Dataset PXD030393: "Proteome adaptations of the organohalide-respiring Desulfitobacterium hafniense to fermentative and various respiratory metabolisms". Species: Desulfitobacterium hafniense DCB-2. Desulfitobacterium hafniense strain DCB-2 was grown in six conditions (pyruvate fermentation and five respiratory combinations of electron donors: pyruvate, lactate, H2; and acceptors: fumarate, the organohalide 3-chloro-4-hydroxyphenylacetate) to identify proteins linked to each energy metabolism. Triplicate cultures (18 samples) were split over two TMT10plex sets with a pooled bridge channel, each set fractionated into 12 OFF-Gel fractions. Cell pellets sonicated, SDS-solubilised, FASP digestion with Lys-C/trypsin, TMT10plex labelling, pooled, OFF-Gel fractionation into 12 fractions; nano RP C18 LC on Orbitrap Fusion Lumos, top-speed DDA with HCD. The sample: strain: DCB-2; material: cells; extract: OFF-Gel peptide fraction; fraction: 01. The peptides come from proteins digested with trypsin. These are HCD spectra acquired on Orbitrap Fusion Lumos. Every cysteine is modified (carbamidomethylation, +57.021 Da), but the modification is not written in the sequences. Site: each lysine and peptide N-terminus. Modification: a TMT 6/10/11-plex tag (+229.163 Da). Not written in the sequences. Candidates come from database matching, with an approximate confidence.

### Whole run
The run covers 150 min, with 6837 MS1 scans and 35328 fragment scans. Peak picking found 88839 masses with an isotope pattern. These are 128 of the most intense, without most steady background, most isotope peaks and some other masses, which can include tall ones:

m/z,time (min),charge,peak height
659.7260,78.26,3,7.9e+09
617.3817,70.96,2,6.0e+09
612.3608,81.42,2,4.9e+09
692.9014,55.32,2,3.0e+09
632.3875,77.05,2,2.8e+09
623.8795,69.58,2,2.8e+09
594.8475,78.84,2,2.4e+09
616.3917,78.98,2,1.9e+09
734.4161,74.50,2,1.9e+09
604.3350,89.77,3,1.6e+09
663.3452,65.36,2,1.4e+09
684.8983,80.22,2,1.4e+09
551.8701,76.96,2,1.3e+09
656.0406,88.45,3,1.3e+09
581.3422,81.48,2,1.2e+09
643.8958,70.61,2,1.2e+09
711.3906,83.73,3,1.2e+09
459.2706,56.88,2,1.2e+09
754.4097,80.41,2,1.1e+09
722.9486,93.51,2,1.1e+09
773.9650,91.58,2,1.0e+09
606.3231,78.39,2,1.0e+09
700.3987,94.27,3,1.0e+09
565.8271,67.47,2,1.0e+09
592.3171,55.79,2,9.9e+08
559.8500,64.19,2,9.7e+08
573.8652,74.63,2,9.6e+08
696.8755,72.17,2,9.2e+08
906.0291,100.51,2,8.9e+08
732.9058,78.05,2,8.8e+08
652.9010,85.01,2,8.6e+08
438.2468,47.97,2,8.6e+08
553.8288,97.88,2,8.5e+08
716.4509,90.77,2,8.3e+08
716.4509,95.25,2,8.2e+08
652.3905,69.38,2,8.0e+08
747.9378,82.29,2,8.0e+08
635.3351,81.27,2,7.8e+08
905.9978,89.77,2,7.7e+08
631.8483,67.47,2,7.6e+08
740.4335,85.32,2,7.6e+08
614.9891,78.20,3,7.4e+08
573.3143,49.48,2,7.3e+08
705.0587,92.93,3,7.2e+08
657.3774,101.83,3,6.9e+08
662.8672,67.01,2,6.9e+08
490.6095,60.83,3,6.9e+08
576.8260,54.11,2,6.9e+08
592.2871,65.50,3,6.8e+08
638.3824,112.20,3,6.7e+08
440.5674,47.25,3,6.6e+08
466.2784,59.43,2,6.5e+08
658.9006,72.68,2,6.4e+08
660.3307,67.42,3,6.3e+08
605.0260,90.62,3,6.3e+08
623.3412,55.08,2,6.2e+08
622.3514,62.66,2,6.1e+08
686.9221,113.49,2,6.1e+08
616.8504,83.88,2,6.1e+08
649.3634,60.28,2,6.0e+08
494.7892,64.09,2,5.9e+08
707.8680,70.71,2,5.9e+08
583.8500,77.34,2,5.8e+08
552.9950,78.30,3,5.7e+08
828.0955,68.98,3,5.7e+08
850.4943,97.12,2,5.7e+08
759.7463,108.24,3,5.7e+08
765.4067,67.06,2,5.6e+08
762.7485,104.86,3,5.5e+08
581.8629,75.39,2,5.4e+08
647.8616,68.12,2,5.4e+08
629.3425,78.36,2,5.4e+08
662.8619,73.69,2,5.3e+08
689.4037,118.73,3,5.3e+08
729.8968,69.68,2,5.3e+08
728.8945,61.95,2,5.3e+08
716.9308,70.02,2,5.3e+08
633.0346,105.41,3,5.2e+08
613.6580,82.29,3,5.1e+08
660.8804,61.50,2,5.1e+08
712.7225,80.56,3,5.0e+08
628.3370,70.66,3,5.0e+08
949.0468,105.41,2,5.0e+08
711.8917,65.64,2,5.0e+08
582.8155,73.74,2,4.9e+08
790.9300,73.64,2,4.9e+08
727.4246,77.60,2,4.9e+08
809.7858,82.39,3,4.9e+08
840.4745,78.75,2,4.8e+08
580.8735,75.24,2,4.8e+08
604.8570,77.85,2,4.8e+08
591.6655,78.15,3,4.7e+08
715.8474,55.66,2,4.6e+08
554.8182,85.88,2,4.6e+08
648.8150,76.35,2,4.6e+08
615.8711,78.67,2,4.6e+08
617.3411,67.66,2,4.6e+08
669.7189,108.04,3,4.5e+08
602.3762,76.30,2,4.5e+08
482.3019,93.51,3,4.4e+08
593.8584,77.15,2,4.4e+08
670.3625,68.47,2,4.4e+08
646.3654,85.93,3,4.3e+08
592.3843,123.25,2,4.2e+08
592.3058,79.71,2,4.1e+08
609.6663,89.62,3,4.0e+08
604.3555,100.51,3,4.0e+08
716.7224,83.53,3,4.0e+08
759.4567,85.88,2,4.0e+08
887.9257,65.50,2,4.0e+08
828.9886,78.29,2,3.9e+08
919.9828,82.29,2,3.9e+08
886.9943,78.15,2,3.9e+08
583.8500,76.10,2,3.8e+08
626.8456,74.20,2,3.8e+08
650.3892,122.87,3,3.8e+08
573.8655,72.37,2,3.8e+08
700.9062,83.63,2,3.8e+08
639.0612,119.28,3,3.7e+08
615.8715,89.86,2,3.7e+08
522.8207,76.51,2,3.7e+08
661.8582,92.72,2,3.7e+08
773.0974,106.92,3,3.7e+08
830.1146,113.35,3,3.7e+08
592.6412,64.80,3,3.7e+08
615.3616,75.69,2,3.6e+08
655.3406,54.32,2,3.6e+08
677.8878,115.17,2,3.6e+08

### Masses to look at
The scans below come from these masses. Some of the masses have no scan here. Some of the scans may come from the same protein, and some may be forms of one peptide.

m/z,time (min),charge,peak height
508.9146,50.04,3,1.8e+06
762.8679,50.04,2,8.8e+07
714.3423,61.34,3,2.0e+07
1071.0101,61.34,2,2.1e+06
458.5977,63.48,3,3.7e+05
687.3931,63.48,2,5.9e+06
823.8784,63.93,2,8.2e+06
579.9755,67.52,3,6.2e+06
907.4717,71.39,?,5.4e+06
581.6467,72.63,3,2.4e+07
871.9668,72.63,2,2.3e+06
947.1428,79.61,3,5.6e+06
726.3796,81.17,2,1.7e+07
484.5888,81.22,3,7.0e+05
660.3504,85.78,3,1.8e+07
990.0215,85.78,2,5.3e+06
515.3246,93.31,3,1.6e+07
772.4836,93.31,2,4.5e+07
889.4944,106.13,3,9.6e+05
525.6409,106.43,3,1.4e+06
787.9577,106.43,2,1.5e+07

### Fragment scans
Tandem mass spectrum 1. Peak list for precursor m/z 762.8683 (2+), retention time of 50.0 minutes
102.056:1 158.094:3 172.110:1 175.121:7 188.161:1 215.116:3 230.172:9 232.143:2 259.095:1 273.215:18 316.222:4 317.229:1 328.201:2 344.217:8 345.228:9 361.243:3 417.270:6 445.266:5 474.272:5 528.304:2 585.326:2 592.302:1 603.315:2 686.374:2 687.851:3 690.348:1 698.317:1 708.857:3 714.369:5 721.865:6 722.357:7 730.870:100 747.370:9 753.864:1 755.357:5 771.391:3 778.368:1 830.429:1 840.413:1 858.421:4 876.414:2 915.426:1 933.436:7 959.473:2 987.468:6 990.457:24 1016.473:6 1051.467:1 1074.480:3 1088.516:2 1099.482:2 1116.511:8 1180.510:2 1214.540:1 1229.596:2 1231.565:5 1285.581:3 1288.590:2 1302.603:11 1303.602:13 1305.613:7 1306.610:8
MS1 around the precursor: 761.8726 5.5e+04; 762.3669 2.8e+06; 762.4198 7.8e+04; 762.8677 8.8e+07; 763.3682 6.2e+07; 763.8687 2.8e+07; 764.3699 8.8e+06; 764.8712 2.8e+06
Sequences that fit:
  NTM[+15.9949]GEGSEELGR - secure, 99%
Protein: SirA family protein (Dhaf_4588, B8FWU1)
Interpreted peaks:
* 102.06 = imm E
* 158.09 = y1-NH3
* 175.12 = y1
* 215.12 = y2-NH3
* 230.17 = whole tag
* 232.14 = y2
* 316.22 = a1
* 328.20 = y3-NH3
* 344.22 = b1
* 345.23 = y3
* 417.27 = a2
* 445.27 = b2
* 474.27 = y4
* 528.30 = b3-CH4SO
* 585.33 = b4-CH4SO
* 592.30 = b3
* 603.32 = y5
* 690.35 = y6
* 714.37 = b5-CH4SO
* 730.87 = precursor-CH4SO^2
* 747.37 = y7
* 753.86 = precursor-H2O^2
* 771.39 = b6-CH4SO
* 778.37 = b5
* 858.42 = b7-CH4SO
* 876.41 = y8
* 915.43 = y9-H2O
* 933.44 = y9
* 987.47 = b8-CH4SO
* 1016.47 = y10-CH4SO
* 1051.47 = b8
* 1116.51 = b9-CH4SO
* 1180.51 = b9
* 1229.60 = b10-CH4SO

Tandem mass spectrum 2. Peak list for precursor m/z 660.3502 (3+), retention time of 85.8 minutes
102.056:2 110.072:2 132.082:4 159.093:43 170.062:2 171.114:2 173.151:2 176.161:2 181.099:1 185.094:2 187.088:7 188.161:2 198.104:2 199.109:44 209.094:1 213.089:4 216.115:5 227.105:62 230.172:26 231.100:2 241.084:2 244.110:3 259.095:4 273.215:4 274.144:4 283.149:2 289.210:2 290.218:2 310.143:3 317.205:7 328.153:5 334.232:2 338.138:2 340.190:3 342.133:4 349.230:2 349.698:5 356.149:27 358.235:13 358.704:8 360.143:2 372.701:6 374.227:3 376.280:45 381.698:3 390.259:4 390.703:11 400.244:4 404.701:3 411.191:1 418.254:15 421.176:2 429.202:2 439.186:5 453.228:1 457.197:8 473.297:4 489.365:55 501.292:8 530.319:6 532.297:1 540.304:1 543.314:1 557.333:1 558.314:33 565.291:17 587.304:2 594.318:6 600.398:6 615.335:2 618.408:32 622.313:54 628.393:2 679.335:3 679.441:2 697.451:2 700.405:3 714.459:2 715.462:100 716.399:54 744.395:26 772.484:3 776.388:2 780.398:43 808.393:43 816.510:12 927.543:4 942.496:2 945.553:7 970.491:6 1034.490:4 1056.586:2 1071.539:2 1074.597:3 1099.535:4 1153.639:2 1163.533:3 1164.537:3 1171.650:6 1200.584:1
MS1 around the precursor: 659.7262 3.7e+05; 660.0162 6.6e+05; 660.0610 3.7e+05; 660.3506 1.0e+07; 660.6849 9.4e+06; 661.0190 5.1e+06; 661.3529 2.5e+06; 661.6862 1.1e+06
Sequences that fit:
  STM[+15.9949]GWPEETPELK - secure, 99%
Protein: Valine--tRNA ligase (valS, B8FVG4)
Interpreted peaks:
* 102.06 = imm E
* 159.09 = imm W
* 171.11 = int TP-CO
* 181.10 = int TP-H2O
* 199.11 = int TP
* 209.09 = int PE-H2O
* 213.09 = int ET-H2O
* 216.12 = int GW-CO
* 227.11 = int PE
* 230.17 = whole tag
* 231.10 = int ET
* 241.08 = int EE-H2O
* 244.11 = int GW
* 259.10 = int EE
* 289.21 = a1
* 310.14 = int ETP-H2O
* 317.21 = b1
* 328.15 = int ETP
* 338.14 = int PEE-H2O
* 340.19 = int PEL
* 342.13 = int EET-H2O
* 349.23 = y4-H2O^2
* 356.15 = int PEE
* 358.24 = y4^2
* 360.14 = int EET
* 376.28 = y1
* 390.26 = a2
* 400.24 = b2-H2O
* 418.25 = b2
* 457.20 = int PEET
* 489.37 = y2
* 501.29 = b3-CH4SO
* 558.31 = b4-CH4SO
* 565.29 = b3
* 594.32 = a4
* 600.40 = y3-H2O
* 618.41 = y3
* 622.31 = b4
* 697.45 = y4-H2O
* 715.46 = y4
* 744.40 = b5-CH4SO
* 780.40 = a5
* 808.39 = b5
* 816.51 = y5
* 927.54 = y6-H2O
* 945.55 = y6
* 970.49 = b7-CH4SO
* 1034.49 = b7
* 1056.59 = y7-H2O
* 1074.60 = y7
* 1099.54 = b8-CH4SO
* 1153.64 = y8-H2O
* 1163.53 = b8
* 1164.54 = b8 M+1
* 1171.65 = y8
* 1200.58 = b9-CH4SO

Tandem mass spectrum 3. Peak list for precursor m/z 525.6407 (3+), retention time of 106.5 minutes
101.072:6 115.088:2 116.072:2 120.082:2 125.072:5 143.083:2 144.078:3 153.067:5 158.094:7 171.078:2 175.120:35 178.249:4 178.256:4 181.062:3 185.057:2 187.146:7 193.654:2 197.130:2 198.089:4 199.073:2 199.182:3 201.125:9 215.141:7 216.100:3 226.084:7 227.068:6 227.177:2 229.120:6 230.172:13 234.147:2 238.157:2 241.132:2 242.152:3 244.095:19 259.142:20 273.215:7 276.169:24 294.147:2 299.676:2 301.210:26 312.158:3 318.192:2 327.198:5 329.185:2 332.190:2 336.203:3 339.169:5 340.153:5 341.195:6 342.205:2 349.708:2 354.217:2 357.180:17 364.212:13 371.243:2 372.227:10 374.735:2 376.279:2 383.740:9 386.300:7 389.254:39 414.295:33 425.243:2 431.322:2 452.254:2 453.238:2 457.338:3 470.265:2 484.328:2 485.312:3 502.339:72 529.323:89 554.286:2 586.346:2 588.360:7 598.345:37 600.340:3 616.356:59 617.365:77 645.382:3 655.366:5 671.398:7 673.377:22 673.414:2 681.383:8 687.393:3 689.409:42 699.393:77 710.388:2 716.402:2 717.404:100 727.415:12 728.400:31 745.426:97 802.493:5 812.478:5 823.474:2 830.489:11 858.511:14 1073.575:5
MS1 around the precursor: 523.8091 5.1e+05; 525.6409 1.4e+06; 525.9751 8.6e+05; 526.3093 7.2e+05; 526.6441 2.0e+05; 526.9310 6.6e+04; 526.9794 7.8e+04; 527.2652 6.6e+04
Sequences that fit:
  AIDSTIQDILTR - secure, 99%
Protein: Valine--tRNA ligase (valS, B8FVG4)
Interpreted peaks:
* 101.07 = imm Q
* 158.09 = y1-NH3
* 175.12 = y1
* 187.15 = int TI-CO
* 197.13 = int TI-H2O
* 199.18 = int IL-CO
* 201.13 = int ID-CO
* 215.14 = int TI
* 216.10 = int QD-CO
* 227.18 = int IL
* 229.12 = int ID
* 230.17 = whole tag
* 242.15 = int IQ
* 244.10 = int QD
* 259.14 = y2-NH3
* 273.22 = a1
* 276.17 = y2
* 301.21 = b1
* 342.21 = int DIL
* 357.18 = int IQD
* 364.21 = y6-H2O^2
* 371.24 = y3-H2O
* 372.23 = y3-NH3
* 386.30 = a2
* 389.25 = y3
* 414.30 = b2
* 470.27 = int IQDI
* 484.33 = y4-H2O
* 485.31 = y4-NH3
* 502.34 = y4
* 529.32 = b3
* 588.36 = a4
* 598.35 = b4-H2O
* 600.34 = y5-NH3
* 616.36 = b4
* 617.37 = y5
* 689.41 = a5
* 699.39 = b5-H2O
* 717.40 = b5
* 727.42 = y6-H2O
* 728.40 = y6-NH3
* 745.43 = y6
* 802.49 = a6
* 812.48 = b6-H2O
* 830.49 = b6
* 858.51 = y7
* 1073.58 = b8

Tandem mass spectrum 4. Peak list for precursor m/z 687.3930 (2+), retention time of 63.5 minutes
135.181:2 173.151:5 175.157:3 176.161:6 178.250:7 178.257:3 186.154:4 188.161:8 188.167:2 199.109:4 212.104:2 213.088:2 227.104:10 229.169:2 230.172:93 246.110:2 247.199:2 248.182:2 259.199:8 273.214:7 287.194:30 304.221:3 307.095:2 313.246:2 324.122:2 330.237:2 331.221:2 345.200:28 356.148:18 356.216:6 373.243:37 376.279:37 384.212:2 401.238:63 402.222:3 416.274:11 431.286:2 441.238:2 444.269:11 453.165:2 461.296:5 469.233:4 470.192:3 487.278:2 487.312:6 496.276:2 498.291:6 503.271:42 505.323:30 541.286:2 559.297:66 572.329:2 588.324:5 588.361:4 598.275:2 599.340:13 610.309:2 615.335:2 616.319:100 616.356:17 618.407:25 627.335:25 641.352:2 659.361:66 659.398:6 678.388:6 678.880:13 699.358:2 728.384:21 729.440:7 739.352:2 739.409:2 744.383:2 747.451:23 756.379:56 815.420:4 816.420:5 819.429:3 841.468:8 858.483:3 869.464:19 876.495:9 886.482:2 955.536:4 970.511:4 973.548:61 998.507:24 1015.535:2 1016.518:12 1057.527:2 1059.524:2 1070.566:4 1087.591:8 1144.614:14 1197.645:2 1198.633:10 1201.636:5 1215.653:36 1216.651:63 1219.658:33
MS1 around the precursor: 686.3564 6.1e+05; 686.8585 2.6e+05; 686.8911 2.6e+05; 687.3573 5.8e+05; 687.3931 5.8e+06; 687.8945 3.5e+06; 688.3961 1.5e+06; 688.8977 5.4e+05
Sequences that fit:
  GNPEEIEK - secure, 99%
Protein: Zinc-finger domain-containing protein (Dhaf_1113, B8FZU9)
Interpreted peaks:
* 230.17 = whole tag
* 259.20 = a1
* 287.19 = b1
* 356.15 = int PEE
* 373.24 = a2
* 376.28 = y1
* 384.21 = b2-NH3
* 401.24 = b2
* 469.23 = int PEEI
* 470.19 = int NPEE
* 487.28 = y6^2
* 487.31 = y2-H2O
* 498.29 = b3
* 505.32 = y2
* 598.28 = int PEEIE
* 599.34 = a4
* 610.31 = b4-NH3
* 618.41 = y3
* 627.34 = b4
* 678.39 = precursor-H2O^2
* 678.88 = precursor-NH3^2
* 728.38 = a5
* 729.44 = y4-H2O
* 739.35 = b5-NH3
* 747.45 = y4
* 756.38 = b5
* 841.47 = a6
* 858.48 = y5-H2O
* 869.46 = b6
* 876.50 = y5
* 955.54 = y6-H2O
* 970.51 = a7
* 973.55 = y6
* 998.51 = b7
* 1070.57 = y7-NH3
* 1087.59 = y7

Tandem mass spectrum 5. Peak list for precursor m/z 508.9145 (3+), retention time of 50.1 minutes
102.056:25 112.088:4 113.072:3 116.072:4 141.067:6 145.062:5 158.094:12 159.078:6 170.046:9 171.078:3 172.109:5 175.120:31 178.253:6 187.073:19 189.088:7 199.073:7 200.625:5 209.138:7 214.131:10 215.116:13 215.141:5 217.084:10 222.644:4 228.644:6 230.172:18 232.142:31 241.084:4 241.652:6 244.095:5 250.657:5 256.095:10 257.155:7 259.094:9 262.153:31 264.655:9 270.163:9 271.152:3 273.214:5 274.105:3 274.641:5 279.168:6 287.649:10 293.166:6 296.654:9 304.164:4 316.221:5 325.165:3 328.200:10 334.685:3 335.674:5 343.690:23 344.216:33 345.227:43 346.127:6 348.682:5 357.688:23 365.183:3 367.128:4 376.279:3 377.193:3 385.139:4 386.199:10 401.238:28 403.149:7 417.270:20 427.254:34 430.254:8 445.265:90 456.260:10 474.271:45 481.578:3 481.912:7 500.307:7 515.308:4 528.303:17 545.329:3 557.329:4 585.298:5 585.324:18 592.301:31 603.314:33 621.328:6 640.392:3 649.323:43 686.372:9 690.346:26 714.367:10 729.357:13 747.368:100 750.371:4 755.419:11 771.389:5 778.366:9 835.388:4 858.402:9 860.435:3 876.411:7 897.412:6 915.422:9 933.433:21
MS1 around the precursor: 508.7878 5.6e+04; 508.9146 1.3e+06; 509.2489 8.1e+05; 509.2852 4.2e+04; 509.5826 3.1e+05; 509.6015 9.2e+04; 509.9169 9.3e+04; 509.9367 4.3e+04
The same neutral mass as scan 1, at another charge and at about the same time. The peaks in common include that scan's y2, y3, y4, y5, y6, y7, y8 and y9.
Sequences that fit:
  NTM[+15.9949]GEGSEELGR - secure, 99%
Protein: SirA family protein (Dhaf_4588, B8FWU1)
Interpreted peaks:
* 102.06 = imm E
* 112.09 = imm R-NH3
* 145.06 = int GS
* 158.09 = y1-NH3
* 159.08 = int GE-CO
* 175.12 = y1
* 187.07 = int GE
* 189.09 = int SE-CO
* 199.07 = int SE-H2O
* 214.13 = y2-H2O
* 215.12 = y2-NH3
* 217.08 = int SE
* 230.17 = whole tag
* 232.14 = y2
* 241.08 = int EE-H2O
* 244.10 = int GEG
* 256.10 = int EGS-H2O
* 259.09 = int EE
* 274.11 = int EGS
* 316.22 = a1
* 328.20 = y3-NH3
* 344.22 = b1
* 345.23 = y3
* 346.13 = int SEE
* 365.18 = y7-H2O^2
* 403.15 = int EGSE
* 417.27 = a2
* 427.25 = b2-H2O
* 445.27 = b2
* 456.26 = y4-H2O
* 474.27 = y4
* 528.30 = b3-CH4SO
* 585.30 = y5-H2O
* 585.32 = b4-CH4SO
* 592.30 = b3
* 603.31 = y5
* 621.33 = a4
* 649.32 = b4
* 690.35 = y6
* 714.37 = b5-CH4SO
* 729.36 = y7-H2O
* 747.37 = y7
* 750.37 = a5
* 771.39 = b6-CH4SO
* 778.37 = b5
* 835.39 = b6
* 858.40 = y8-H2O
* 876.41 = y8
* 915.42 = y9-H2O
* 933.43 = y9

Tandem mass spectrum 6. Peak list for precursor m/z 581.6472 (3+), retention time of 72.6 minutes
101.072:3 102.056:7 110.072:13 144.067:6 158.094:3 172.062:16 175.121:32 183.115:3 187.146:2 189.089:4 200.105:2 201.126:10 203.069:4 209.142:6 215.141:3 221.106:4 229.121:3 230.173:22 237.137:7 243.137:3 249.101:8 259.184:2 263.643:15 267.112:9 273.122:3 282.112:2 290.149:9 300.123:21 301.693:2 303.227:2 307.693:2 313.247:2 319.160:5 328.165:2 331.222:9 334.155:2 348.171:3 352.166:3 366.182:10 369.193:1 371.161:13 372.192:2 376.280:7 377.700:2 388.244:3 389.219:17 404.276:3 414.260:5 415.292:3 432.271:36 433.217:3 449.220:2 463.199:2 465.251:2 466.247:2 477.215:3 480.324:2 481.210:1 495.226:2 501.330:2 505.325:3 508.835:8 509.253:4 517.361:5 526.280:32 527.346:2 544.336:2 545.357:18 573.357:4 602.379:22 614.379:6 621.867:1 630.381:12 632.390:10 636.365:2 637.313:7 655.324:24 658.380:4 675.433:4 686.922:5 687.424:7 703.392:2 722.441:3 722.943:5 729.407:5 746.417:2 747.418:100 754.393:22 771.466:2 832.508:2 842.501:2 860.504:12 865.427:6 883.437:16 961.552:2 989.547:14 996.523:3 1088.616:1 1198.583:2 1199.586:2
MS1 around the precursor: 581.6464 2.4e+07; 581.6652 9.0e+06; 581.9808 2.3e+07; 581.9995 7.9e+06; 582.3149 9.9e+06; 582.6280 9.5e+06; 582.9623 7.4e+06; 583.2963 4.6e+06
Sequences that fit:
  TTISDIEVEHVDR - secure, 99%
Protein: Valine--tRNA ligase (valS, B8FVG4)
Interpreted peaks:
* 102.06 = imm E
* 110.07 = imm H
* 158.09 = y1-NH3
* 175.12 = y1
* 183.12 = int IS-H2O
* 187.15 = int TI-CO
* 201.13 = int IS
* 203.07 = int SD
* 209.14 = int HV-CO
* 215.14 = int TI
* 229.12 = int DI
* 230.17 = whole tag
* 237.14 = int HV
* 243.14 = int IE
* 249.10 = int EH-H2O
* 263.64 = y4^2
* 267.11 = int EH
* 273.12 = y2-NH3
* 290.15 = y2
* 303.23 = a1
* 319.16 = y5-H2O^2
* 328.17 = y5^2
* 331.22 = b1
* 348.17 = int VEH-H2O
* 352.17 = int HVD
* 366.18 = int VEH
* 372.19 = y3-NH3
* 377.70 = y6^2
* 389.22 = y3
* 404.28 = a2
* 414.26 = b2-H2O
* 432.27 = b2
* 433.22 = y7-H2O^2
* 465.25 = int VEHV
* 481.21 = int EHVD
* 495.23 = int EVEH
* 509.25 = y4-NH3
* 517.36 = a3
* 526.28 = y4
* 527.35 = b3-H2O
* 545.36 = b3
* 614.38 = b4-H2O
* 632.39 = b4
* 637.31 = y5-H2O
* 655.32 = y5
* 729.41 = b5-H2O
* 747.42 = b5
* 754.39 = y6
* 832.51 = a6
* 860.50 = b6
* 865.43 = y7-H2O
* 883.44 = y7
* 961.55 = a7
* 989.55 = b7
* 996.52 = y8
* 1088.62 = b8
* 1198.58 = y10
* 1199.59 = y10 M+1

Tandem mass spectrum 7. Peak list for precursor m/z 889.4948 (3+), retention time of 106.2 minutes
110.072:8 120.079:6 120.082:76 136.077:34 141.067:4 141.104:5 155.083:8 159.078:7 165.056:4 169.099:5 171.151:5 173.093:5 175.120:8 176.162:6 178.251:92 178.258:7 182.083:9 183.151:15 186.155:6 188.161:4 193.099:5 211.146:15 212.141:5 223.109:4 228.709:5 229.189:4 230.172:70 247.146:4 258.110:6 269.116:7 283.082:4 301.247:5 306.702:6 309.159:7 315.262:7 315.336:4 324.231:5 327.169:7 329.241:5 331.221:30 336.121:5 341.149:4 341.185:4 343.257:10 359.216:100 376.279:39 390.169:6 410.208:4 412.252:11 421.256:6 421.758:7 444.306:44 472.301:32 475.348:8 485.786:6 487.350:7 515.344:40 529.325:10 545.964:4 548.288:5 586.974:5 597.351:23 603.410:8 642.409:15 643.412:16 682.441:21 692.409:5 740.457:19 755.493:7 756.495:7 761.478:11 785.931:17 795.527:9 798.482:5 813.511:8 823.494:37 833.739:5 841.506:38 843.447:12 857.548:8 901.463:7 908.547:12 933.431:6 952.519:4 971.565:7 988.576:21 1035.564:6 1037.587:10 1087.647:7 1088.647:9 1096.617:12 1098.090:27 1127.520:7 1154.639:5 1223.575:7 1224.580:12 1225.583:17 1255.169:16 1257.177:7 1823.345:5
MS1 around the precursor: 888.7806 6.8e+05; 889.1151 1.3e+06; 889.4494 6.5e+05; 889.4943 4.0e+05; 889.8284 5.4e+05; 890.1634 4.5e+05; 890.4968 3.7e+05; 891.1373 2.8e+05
Sequences that fit:
  EIPIIADDYVDREFGTGAVK - secure, 99%
Protein: Valine--tRNA ligase (valS, B8FVG4)
Interpreted peaks:
* 120.08 = imm F
* 136.08 = imm Y
* 230.17 = whole tag
* 324.23 = int IPI
* 331.22 = a1
* 359.22 = b1
* 376.28 = y1
* 444.31 = a2
* 472.30 = b2
* 475.35 = y2
* 597.35 = y9^2
* 603.41 = y4
* 682.44 = b4
* 761.48 = y6
* 785.93 = y12^2
* 795.53 = b5
* 843.45 = y13^2
* 908.55 = y7
* 1037.59 = y8
* 1096.62 = b8
* 1098.09 = y18^2
* 1154.64 = y19^2

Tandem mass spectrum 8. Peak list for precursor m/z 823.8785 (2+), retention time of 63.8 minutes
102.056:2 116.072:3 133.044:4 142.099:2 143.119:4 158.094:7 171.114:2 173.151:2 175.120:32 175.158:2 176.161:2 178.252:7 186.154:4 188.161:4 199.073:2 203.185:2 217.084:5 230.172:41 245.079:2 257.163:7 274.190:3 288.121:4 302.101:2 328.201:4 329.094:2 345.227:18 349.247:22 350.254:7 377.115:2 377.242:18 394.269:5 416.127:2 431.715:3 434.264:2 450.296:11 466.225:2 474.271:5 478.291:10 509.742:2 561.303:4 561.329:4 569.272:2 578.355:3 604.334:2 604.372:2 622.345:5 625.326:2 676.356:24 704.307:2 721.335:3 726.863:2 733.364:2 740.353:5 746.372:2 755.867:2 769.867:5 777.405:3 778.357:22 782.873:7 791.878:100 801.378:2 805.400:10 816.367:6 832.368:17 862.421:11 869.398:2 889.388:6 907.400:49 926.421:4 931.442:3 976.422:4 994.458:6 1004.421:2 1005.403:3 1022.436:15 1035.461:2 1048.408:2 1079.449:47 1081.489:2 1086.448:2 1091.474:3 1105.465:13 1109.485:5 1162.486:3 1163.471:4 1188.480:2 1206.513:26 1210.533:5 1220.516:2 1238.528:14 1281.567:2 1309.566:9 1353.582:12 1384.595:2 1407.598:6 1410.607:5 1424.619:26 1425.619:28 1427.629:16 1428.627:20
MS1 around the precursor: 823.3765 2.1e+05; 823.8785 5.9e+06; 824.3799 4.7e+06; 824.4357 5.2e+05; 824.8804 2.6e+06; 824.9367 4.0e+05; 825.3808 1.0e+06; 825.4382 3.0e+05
Sequences that fit:
  FTM[+15.9949]DEGCSEAVR - secure, 99%
Protein: Valine--tRNA ligase (valS, B8FVG4)
Interpreted peaks:
* 102.06 = imm E
* 133.04 = imm C(cam)
* 158.09 = y1-NH3
* 175.12 = y1
* 230.17 = whole tag
* 257.16 = y2-NH3
* 274.19 = y2
* 288.12 = int SEA
* 302.10 = int DEG
* 328.20 = y3-NH3
* 345.23 = y3
* 349.25 = a1
* 377.12 = int CSE
* 377.24 = b1
* 450.30 = a2
* 474.27 = y4
* 478.29 = b2
* 561.30 = y5
* 561.33 = b3-CH4SO
* 625.33 = b3
* 676.36 = b4-CH4SO
* 704.31 = y6-NH3
* 721.34 = y6
* 740.35 = b4
* 778.36 = y7
* 791.88 = precursor-CH4SO^2
* 805.40 = b5-CH4SO
* 862.42 = b6-CH4SO
* 869.40 = b5
* 889.39 = y8-H2O
* 907.40 = y8
* 926.42 = b6
* 1004.42 = y9-H2O
* 1005.40 = y9-NH3
* 1022.44 = y9
* 1086.45 = b7
* 1105.47 = y10-CH4SO
* 1109.49 = b8-CH4SO
* 1206.51 = y11-CH4SO
* 1238.53 = b9-CH4SO
* 1309.57 = b10-CH4SO

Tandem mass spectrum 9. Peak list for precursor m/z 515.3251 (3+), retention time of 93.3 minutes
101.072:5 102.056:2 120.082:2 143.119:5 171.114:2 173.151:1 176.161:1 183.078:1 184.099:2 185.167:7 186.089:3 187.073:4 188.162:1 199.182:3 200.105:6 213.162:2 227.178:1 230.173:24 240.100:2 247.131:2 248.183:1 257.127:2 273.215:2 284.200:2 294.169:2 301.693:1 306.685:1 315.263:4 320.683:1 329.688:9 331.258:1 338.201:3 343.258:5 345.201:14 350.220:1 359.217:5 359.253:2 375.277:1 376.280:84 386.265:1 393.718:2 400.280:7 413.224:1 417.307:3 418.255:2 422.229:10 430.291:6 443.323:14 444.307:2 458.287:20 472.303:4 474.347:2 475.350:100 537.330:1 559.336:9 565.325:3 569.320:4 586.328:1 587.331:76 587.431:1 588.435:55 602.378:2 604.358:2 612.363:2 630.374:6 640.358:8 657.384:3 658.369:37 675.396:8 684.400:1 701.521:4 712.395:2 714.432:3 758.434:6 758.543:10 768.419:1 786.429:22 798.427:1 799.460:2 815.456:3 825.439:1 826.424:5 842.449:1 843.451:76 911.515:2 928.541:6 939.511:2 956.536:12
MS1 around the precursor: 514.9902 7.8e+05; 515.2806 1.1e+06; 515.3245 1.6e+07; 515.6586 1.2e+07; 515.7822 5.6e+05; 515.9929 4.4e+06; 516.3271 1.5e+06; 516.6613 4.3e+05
Sequences that fit:
  DLEAQGLLVK - secure, 99%
Protein: Valine--tRNA ligase (valS, B8FVG4)
Interpreted peaks:
* 101.07 = imm Q
* 102.06 = imm E
* 143.12 = int GL-CO
* 171.11 = int GL
* 185.17 = int LV-CO
* 186.09 = int QG
* 199.18 = int LL-CO
* 200.11 = int AQ
* 213.16 = int LV
* 227.18 = int LL
* 230.17 = whole tag
* 257.13 = int AQG
* 284.20 = int GLL
* 345.20 = b1
* 359.25 = y1-NH3
* 376.28 = y1
* 430.29 = a2
* 458.29 = b2
* 475.35 = y2
* 559.34 = a3
* 569.32 = b3-H2O
* 587.33 = b3
* 588.44 = y3
* 630.37 = a4
* 640.36 = b4-H2O
* 658.37 = b4
* 701.52 = y4
* 758.43 = a5
* 758.54 = y5
* 768.42 = b5-H2O
* 786.43 = b5
* 815.46 = a6
* 825.44 = b6-H2O
* 826.42 = b6-NH3
* 843.45 = b6
* 928.54 = a7
* 939.51 = b7-NH3
* 956.54 = b7

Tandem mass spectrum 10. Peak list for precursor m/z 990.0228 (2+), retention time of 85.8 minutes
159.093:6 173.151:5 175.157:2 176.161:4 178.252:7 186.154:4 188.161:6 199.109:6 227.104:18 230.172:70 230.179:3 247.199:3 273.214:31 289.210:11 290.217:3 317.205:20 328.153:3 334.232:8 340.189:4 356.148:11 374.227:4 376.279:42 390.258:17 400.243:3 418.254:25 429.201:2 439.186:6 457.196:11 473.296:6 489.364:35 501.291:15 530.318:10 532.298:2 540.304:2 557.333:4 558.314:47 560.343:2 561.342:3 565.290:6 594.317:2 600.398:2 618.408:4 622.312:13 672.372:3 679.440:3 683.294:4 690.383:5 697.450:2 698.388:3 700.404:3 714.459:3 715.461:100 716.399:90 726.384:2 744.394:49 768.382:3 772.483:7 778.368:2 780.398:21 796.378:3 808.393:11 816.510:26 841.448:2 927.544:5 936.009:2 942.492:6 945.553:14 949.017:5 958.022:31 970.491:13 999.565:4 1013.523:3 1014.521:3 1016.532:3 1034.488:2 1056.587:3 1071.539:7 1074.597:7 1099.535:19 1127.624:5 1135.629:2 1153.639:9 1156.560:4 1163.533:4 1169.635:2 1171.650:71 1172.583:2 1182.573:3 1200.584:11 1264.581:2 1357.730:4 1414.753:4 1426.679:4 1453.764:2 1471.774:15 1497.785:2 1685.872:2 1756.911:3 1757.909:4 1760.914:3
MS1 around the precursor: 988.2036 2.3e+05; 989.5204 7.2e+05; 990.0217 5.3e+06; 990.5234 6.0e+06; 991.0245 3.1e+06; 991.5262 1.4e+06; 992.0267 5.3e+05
Same neutral mass as scan 2, in a different charge state and at about the same time. Shared peaks include that scan's y1, y2, y3, y4, y5, y6, y7 and y8.
Sequences that fit:
  STM[+15.9949]GWPEETPELK - secure, 99%
Protein: Valine--tRNA ligase (valS, B8FVG4)
Interpreted peaks:
* 159.09 = imm W
* 199.11 = int TP
* 227.10 = int PE
* 230.17 = whole tag
* 289.21 = a1
* 317.21 = b1
* 328.15 = int ETP
* 340.19 = int PEL
* 356.15 = int PEE
* 376.28 = y1
* 390.26 = a2
* 400.24 = b2-H2O
* 418.25 = b2
* 457.20 = int PEET
* 489.36 = y2
* 501.29 = b3-CH4SO
* 558.31 = b4-CH4SO
* 565.29 = b3
* 594.32 = a4
* 600.40 = y3-H2O
* 618.41 = y3
* 622.31 = b4
* 683.29 = int PEETPE
* 697.45 = y4-H2O
* 715.46 = y4
* 744.39 = b5-CH4SO
* 780.40 = a5
* 808.39 = b5
* 816.51 = y5
* 841.45 = b6-CH4SO
* 927.54 = y6-H2O
* 945.55 = y6
* 958.02 = precursor-CH4SO^2
* 970.49 = b7-CH4SO
* 1034.49 = b7
* 1056.59 = y7-H2O
* 1074.60 = y7
* 1099.54 = b8-CH4SO
* 1153.64 = y8-H2O
* 1163.53 = b8
* 1171.65 = y8
* 1200.58 = b9-CH4SO
* 1264.58 = b9
* 1357.73 = y9
* 1414.75 = y10
* 1426.68 = b11-CH4SO
* 1497.79 = y11-CH4SO

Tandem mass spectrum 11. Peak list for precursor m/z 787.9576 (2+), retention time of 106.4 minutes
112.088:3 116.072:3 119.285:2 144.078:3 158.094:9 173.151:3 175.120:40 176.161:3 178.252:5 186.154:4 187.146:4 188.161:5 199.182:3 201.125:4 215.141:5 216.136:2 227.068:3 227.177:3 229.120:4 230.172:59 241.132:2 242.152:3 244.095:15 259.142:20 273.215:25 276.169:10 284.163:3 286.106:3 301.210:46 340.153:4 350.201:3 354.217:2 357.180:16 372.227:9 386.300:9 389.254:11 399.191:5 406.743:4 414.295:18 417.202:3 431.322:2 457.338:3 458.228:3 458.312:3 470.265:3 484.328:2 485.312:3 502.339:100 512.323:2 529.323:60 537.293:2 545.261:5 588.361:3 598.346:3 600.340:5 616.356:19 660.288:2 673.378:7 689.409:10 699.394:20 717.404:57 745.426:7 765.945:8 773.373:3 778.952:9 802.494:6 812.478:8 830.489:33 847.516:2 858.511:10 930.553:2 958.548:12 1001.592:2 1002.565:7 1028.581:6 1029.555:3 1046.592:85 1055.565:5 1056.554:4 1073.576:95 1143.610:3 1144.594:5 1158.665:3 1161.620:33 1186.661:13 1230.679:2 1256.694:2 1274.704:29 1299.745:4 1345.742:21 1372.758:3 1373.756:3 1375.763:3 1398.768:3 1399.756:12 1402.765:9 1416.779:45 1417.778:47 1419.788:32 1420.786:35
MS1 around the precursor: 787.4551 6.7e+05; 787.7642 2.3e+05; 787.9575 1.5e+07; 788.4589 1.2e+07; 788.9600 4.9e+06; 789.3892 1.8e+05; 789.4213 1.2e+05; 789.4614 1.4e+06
The same neutral mass as scan 3, in a different charge state and at about the same time. The peaks in common include that scan's b6, b8, y1, y2, y3, y4, y6 and y7.
Sequences that fit:
  AIDSTIQDILTR - secure, 99%
Protein: Valine--tRNA ligase (valS, B8FVG4)
Interpreted peaks:
* 112.09 = imm R-NH3
* 158.09 = y1-NH3
* 175.12 = y1
* 187.15 = int TI-CO
* 199.18 = int IL-CO
* 201.13 = int ID-CO
* 215.14 = int TI
* 227.18 = int IL
* 229.12 = int ID
* 230.17 = whole tag
* 242.15 = int IQ
* 244.10 = int QD
* 259.14 = y2-NH3
* 273.22 = a1
* 276.17 = y2
* 301.21 = b1
* 357.18 = int IQD
* 372.23 = y3-NH3
* 386.30 = a2
* 389.25 = y3
* 414.30 = b2
* 417.20 = int IDST
* 458.23 = int TIQD
* 470.27 = int IQDI
* 484.33 = y4-H2O
* 485.31 = y4-NH3
* 502.34 = y4
* 529.32 = b3
* 588.36 = a4
* 598.35 = b4-H2O
* 600.34 = y5-NH3
* 616.36 = b4
* 689.41 = a5
* 699.39 = b5-H2O
* 717.40 = b5
* 745.43 = y6
* 778.95 = precursor-H2O^2
* 802.49 = a6
* 812.48 = b6-H2O
* 830.49 = b6
* 858.51 = y7
* 930.55 = a7
* 958.55 = b7
* 1028.58 = y9-H2O
* 1046.59 = y9
* 1055.57 = b8-H2O
* 1056.55 = b8-NH3
* 1073.58 = b8
* 1143.61 = y10-H2O
* 1144.59 = y10-NH3
* 1158.67 = a9
* 1161.62 = y10
* 1186.66 = b9
* 1256.69 = y11-H2O
* 1274.70 = y11
* 1299.75 = b10

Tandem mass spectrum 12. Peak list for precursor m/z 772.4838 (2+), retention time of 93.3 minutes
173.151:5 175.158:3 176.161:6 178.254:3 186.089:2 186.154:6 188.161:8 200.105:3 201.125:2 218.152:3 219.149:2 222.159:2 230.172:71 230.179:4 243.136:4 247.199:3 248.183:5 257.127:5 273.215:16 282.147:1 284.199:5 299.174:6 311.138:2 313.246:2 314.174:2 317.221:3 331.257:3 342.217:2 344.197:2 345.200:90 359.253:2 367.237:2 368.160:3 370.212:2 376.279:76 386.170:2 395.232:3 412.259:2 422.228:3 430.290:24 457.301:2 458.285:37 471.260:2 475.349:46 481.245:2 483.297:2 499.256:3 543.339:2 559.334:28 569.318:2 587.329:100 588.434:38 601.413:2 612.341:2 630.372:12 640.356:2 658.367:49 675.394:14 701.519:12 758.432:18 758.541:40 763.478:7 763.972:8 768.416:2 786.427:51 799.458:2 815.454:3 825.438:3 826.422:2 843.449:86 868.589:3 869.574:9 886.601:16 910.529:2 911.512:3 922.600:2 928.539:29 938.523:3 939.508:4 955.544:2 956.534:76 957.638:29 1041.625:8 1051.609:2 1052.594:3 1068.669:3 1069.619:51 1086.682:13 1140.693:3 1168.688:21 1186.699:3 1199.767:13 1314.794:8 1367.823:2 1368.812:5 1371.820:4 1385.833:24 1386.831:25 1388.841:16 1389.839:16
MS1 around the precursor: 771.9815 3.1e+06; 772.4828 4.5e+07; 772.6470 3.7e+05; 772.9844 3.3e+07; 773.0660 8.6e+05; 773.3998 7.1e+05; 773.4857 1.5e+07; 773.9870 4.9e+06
The same neutral mass as scan 9, at another charge and at about the same time. The peaks in common include that scan's b5, b6, b7, y1, y2, y3, y4 and y5.
Sequences that fit:
  DLEAQGLLVK - secure, 99%
Protein: Valine--tRNA ligase (valS, B8FVG4)
Interpreted peaks:
* 186.09 = int QG
* 200.11 = int AQ
* 230.17 = whole tag
* 243.14 = int LE
* 257.13 = int AQG
* 284.20 = int GLL
* 299.17 = int QGL
* 314.17 = int LEA
* 345.20 = b1
* 359.25 = y1-NH3
* 370.21 = int AQGL
* 376.28 = y1
* 386.17 = int EAQG
* 412.26 = int QGLL
* 430.29 = a2
* 458.29 = b2
* 475.35 = y2
* 559.33 = a3
* 569.32 = b3-H2O
* 587.33 = b3
* 588.43 = y3
* 630.37 = a4
* 640.36 = b4-H2O
* 658.37 = b4
* 701.52 = y4
* 758.43 = a5
* 758.54 = y5
* 763.48 = precursor-H2O^2
* 763.97 = precursor-NH3^2
* 768.42 = b5-H2O
* 786.43 = b5
* 815.45 = a6
* 825.44 = b6-H2O
* 826.42 = b6-NH3
* 843.45 = b6
* 869.57 = y6-NH3
* 886.60 = y6
* 928.54 = a7
* 938.52 = b7-H2O
* 939.51 = b7-NH3
* 956.53 = b7
* 957.64 = y7
* 1041.63 = a8
* 1051.61 = b8-H2O
* 1052.59 = b8-NH3
* 1068.67 = y8-H2O
* 1069.62 = b8
* 1086.68 = y8
* 1140.69 = a9
* 1168.69 = b9
* 1199.77 = y9

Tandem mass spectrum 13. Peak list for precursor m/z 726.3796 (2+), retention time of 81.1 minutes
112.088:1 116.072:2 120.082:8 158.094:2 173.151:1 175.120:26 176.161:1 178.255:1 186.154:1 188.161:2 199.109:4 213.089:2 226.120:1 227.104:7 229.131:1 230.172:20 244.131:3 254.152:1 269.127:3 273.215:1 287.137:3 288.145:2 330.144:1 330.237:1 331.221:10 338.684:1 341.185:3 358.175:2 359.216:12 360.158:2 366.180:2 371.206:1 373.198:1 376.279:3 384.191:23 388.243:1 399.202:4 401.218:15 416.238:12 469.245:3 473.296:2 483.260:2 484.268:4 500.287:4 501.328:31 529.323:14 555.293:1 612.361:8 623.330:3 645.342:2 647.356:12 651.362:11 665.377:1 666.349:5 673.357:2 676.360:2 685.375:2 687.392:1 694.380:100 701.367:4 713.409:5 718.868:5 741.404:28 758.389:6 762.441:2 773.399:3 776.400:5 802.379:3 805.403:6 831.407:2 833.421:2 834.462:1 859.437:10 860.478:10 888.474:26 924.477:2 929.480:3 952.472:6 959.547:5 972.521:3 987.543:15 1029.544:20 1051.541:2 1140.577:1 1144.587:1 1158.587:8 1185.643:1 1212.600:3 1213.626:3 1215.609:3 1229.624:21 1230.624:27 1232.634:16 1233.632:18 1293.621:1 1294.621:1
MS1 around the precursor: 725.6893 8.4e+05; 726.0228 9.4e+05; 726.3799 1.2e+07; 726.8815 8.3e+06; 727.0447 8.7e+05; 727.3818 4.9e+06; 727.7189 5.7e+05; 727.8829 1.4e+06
Sequences that fit:
  EGIM[+15.9949]EFVPER - secure, 99%
Protein: Valine--tRNA ligase (valS, B8FVG4)
Interpreted peaks:
* 112.09 = imm R-NH3
* 120.08 = imm F
* 158.09 = y1-NH3
* 175.12 = y1
* 230.17 = whole tag
* 287.14 = y2-NH3
* 331.22 = a1
* 359.22 = b1
* 384.19 = y3-NH3
* 388.24 = a2
* 401.22 = y3
* 416.24 = b2
* 483.26 = y4-NH3
* 500.29 = y4
* 501.33 = a3
* 529.32 = b3
* 612.36 = b4-CH4SO
* 647.36 = y5
* 676.36 = b4
* 694.38 = precursor-CH4SO^2
* 741.40 = b5-CH4SO
* 758.39 = y6-H2O
* 776.40 = y6
* 805.40 = b5
* 859.44 = y7-CH4SO
* 888.47 = b6-CH4SO
* 924.48 = a6
* 952.47 = b6
* 972.52 = y8-CH4SO
* 987.54 = b7-CH4SO
* 1029.54 = y9-CH4SO
* 1051.54 = b7

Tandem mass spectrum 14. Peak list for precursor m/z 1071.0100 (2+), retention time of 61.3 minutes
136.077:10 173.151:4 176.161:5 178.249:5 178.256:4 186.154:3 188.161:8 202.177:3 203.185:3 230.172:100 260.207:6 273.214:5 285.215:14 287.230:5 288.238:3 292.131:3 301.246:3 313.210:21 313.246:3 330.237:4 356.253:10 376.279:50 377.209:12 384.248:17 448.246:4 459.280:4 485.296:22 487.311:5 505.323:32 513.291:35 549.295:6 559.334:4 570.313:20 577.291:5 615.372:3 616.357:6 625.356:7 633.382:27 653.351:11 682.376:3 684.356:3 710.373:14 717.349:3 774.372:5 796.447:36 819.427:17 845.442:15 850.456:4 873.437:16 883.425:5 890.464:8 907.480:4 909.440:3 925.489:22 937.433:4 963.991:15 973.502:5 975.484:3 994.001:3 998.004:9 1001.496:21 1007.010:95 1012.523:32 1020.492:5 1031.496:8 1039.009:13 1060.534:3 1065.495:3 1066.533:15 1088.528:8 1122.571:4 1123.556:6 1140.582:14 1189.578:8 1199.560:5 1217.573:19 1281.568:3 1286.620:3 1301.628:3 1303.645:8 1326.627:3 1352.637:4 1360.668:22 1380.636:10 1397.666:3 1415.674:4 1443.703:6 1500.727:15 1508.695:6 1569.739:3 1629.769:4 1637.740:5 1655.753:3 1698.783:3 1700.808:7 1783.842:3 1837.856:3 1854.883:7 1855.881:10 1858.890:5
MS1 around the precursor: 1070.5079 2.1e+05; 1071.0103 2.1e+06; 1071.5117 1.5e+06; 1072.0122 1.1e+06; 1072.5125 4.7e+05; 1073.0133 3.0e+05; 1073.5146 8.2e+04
Sequences that fit:
  M[+15.9949]AEGM[+15.9949]GYQSEYQEK - secure, 99%
Protein: SirA family protein (Dhaf_4588, B8FWU1)
Interpreted peaks:
* 136.08 = imm Y
* 230.17 = whole tag
* 376.28 = y1
* 377.21 = b1
* 384.25 = b2-CH4SO
* 448.25 = b2
* 487.31 = y2-H2O
* 505.32 = y2
* 513.29 = b3-CH4SO
* 549.30 = a3
* 570.31 = b4-CH4SO
* 577.29 = b3
* 615.37 = y3-H2O
* 616.36 = y3-NH3
* 633.38 = y3
* 717.35 = b5-CH4SO
* 774.37 = b6-CH4SO
* 796.45 = y4
* 907.48 = y5-H2O
* 925.49 = y5
* 937.43 = b7-CH4SO
* 1012.52 = y6
* 1039.01 = precursor-CH4SO^2
* 1065.50 = b8-CH4SO
* 1122.57 = y7-H2O
* 1123.56 = y7-NH3
* 1140.58 = y7
* 1281.57 = b10-CH4SO
* 1286.62 = y8-NH3
* 1303.65 = y8
* 1360.67 = y9
* 1443.70 = y10-CH4SO
* 1500.73 = y11-CH4SO
* 1629.77 = y12-CH4SO
* 1700.81 = y13-CH4SO

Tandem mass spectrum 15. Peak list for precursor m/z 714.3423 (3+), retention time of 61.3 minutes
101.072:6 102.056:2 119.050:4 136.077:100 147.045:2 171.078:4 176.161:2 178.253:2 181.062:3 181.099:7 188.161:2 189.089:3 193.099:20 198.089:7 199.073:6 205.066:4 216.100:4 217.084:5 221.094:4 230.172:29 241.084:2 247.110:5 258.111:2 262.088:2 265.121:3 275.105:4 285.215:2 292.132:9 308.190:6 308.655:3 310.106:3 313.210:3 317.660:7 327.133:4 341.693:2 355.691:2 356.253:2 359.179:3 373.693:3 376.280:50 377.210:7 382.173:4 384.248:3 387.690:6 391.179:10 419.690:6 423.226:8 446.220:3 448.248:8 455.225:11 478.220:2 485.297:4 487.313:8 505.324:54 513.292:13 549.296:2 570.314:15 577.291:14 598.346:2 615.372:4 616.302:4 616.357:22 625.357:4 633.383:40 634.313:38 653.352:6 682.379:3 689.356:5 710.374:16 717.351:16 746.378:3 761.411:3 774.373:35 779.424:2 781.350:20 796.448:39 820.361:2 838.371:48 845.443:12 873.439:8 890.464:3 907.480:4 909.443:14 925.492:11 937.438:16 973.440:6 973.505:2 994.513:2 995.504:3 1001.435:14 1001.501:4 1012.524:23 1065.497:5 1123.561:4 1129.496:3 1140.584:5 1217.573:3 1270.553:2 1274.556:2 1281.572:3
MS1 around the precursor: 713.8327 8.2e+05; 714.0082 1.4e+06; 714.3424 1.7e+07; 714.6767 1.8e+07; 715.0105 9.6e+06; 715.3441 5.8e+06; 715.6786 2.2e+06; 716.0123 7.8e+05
The same neutral mass as scan 14, at another charge and at about the same time. The peaks in common include scan 14's b3, y1, y2, y3, y4, y5, y6 and y7.
Sequences that fit:
  M[+15.9949]AEGM[+15.9949]GYQSEYQEK - secure, 99%
Protein: SirA family protein (Dhaf_4588, B8FWU1)
Interpreted peaks:
* 101.07 = imm Q
* 102.06 = imm E
* 136.08 = imm Y
* 189.09 = int SE-CO
* 193.10 = int GY-CO
* 198.09 = int QS-H2O
* 199.07 = int SE-H2O
* 205.07 = int GM[+15.9949]
* 216.10 = int QS
* 217.08 = int SE
* 221.09 = int GY
* 230.17 = whole tag
* 258.11 = int QE
* 262.09 = int GM[+15.9949]G
* 292.13 = int YQ
* 308.19 = y3-H2O^2
* 376.28 = y1
* 377.21 = b1
* 384.25 = b2-CH4SO
* 448.25 = b2
* 487.31 = y2-H2O
* 505.32 = y2
* 513.29 = b3-CH4SO
* 549.30 = a3
* 570.31 = b4-CH4SO
* 577.29 = b3
* 615.37 = y3-H2O
* 616.30 = b4-H2O
* 616.36 = y3-NH3
* 633.38 = y3
* 634.31 = b4
* 717.35 = b5-CH4SO
* 774.37 = b6-CH4SO
* 779.42 = y4-NH3
* 781.35 = b5
* 796.45 = y4
* 820.36 = b6-H2O
* 838.37 = b6
* 907.48 = y5-H2O
* 925.49 = y5
* 937.44 = b7-CH4SO
* 973.44 = a7
* 994.51 = y6-H2O
* 995.50 = y6-NH3
* 1001.44 = b7
* 1012.52 = y6
* 1065.50 = b8-CH4SO
* 1123.56 = y7-NH3
* 1129.50 = b8
* 1140.58 = y7
* 1281.57 = b10-CH4SO

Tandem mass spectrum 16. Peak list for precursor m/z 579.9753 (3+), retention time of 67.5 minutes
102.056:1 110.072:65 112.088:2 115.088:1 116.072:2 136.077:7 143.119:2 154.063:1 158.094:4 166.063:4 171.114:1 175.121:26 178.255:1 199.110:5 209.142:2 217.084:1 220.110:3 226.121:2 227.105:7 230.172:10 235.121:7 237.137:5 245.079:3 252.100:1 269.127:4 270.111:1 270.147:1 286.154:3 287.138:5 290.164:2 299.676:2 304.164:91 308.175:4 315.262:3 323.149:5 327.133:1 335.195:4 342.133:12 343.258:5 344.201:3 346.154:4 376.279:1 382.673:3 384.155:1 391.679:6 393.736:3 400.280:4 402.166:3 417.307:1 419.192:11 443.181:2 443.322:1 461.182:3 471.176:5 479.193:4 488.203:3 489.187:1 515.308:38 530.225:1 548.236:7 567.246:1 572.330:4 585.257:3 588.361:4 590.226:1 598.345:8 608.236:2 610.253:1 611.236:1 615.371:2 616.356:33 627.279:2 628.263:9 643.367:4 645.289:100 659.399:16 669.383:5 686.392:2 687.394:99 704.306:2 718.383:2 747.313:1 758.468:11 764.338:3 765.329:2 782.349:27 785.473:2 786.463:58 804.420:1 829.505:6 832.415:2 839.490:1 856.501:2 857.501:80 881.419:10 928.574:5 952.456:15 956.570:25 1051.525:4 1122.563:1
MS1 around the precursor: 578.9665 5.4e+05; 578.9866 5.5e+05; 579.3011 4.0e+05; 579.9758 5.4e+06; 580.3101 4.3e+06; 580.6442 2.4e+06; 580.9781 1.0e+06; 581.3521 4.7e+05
Sequences that fit:
  LGDTAVAVHPEDER - secure, 99%
Protein: Valine--tRNA ligase (valS, B8FVG4)
Interpreted peaks:
* 102.06 = imm E
* 110.07 = imm H
* 112.09 = imm R-NH3
* 143.12 = int AV-CO
* 158.09 = y1-NH3
* 171.11 = int AV
* 175.12 = y1
* 199.11 = int PE-CO
* 209.14 = int VH-CO
* 217.08 = int DT
* 227.11 = int PE
* 230.17 = whole tag
* 235.12 = int HP
* 237.14 = int VH
* 245.08 = int ED
* 286.15 = y2-H2O
* 287.14 = y2-NH3
* 304.16 = y2
* 308.18 = int AVH
* 315.26 = a1
* 323.15 = y5^2
* 342.13 = int PED
* 343.26 = b1
* 382.67 = y6-H2O^2
* 391.68 = y6^2
* 400.28 = b2
* 402.17 = y3-NH3
* 419.19 = y3
* 471.18 = int PEDE
* 479.19 = int HPED
* 515.31 = b3
* 530.23 = y4-H2O
* 548.24 = y4
* 588.36 = a4
* 598.35 = b4-H2O
* 616.36 = b4
* 627.28 = y5-H2O
* 628.26 = y5-NH3
* 645.29 = y5
* 659.40 = a5
* 669.38 = b5-H2O
* 687.39 = b5
* 758.47 = a6
* 764.34 = y6-H2O
* 765.33 = y6-NH3
* 782.35 = y6
* 786.46 = b6
* 829.51 = a7
* 839.49 = b7-H2O
* 857.50 = b7
* 881.42 = y7
* 928.57 = a8
* 952.46 = y8
* 956.57 = b8
* 1051.53 = y9
* 1122.56 = y10

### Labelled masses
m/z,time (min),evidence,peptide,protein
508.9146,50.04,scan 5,NTM[+15.9949]GEGSEELGR,SirA family protein (B8FWU1)
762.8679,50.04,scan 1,NTM[+15.9949]GEGSEELGR,SirA family protein (B8FWU1)
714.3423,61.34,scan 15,M[+15.9949]AEGM[+15.9949]GYQSEYQEK,SirA family protein (B8FWU1)
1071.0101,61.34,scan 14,M[+15.9949]AEGM[+15.9949]GYQSEYQEK,SirA family protein (B8FWU1)
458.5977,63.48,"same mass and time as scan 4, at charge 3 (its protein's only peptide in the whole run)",GNPEEIEK,Zinc-finger domain-containing protein (B8FZU9) (rests on one peptide)
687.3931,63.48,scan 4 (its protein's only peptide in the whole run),GNPEEIEK,Zinc-finger domain-containing protein (B8FZU9) (rests on one peptide)
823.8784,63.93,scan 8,FTM[+15.9949]DEGCSEAVR,valS
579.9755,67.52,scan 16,LGDTAVAVHPEDER,valS
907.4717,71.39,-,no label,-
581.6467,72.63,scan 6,TTISDIEVEHVDR,valS
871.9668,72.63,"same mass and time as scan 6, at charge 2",TTISDIEVEHVDR,valS
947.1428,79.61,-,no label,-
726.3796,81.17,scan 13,EGIM[+15.9949]EFVPER,valS
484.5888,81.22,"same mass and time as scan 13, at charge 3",EGIM[+15.9949]EFVPER,valS
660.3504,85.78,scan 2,STM[+15.9949]GWPEETPELK,valS
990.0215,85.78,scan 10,STM[+15.9949]GWPEETPELK,valS
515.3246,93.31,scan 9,DLEAQGLLVK,valS
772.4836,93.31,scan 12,DLEAQGLLVK,valS
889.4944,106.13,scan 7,EIPIIADDYVDREFGTGAVK,valS
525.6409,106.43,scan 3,AIDSTIQDILTR,valS
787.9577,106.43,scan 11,AIDSTIQDILTR,valS

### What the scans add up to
- Scans 1, 5, 14 and 15: 2 peptides of SirA family protein (Dhaf_4588, B8FWU1). These scans cover residues 48-61 and 96-107 of its 197 residues.
- Scans 2, 3, 6, 7, 8, 9, 10, 11, 12, 13 and 16: 8 peptides of Valine--tRNA ligase (valS, B8FVG4). These scans cover residues 59-70, 148-159, 186-198, 227-240, 257-276, 328-337, 380-389 and 464-476 of its 881 residues.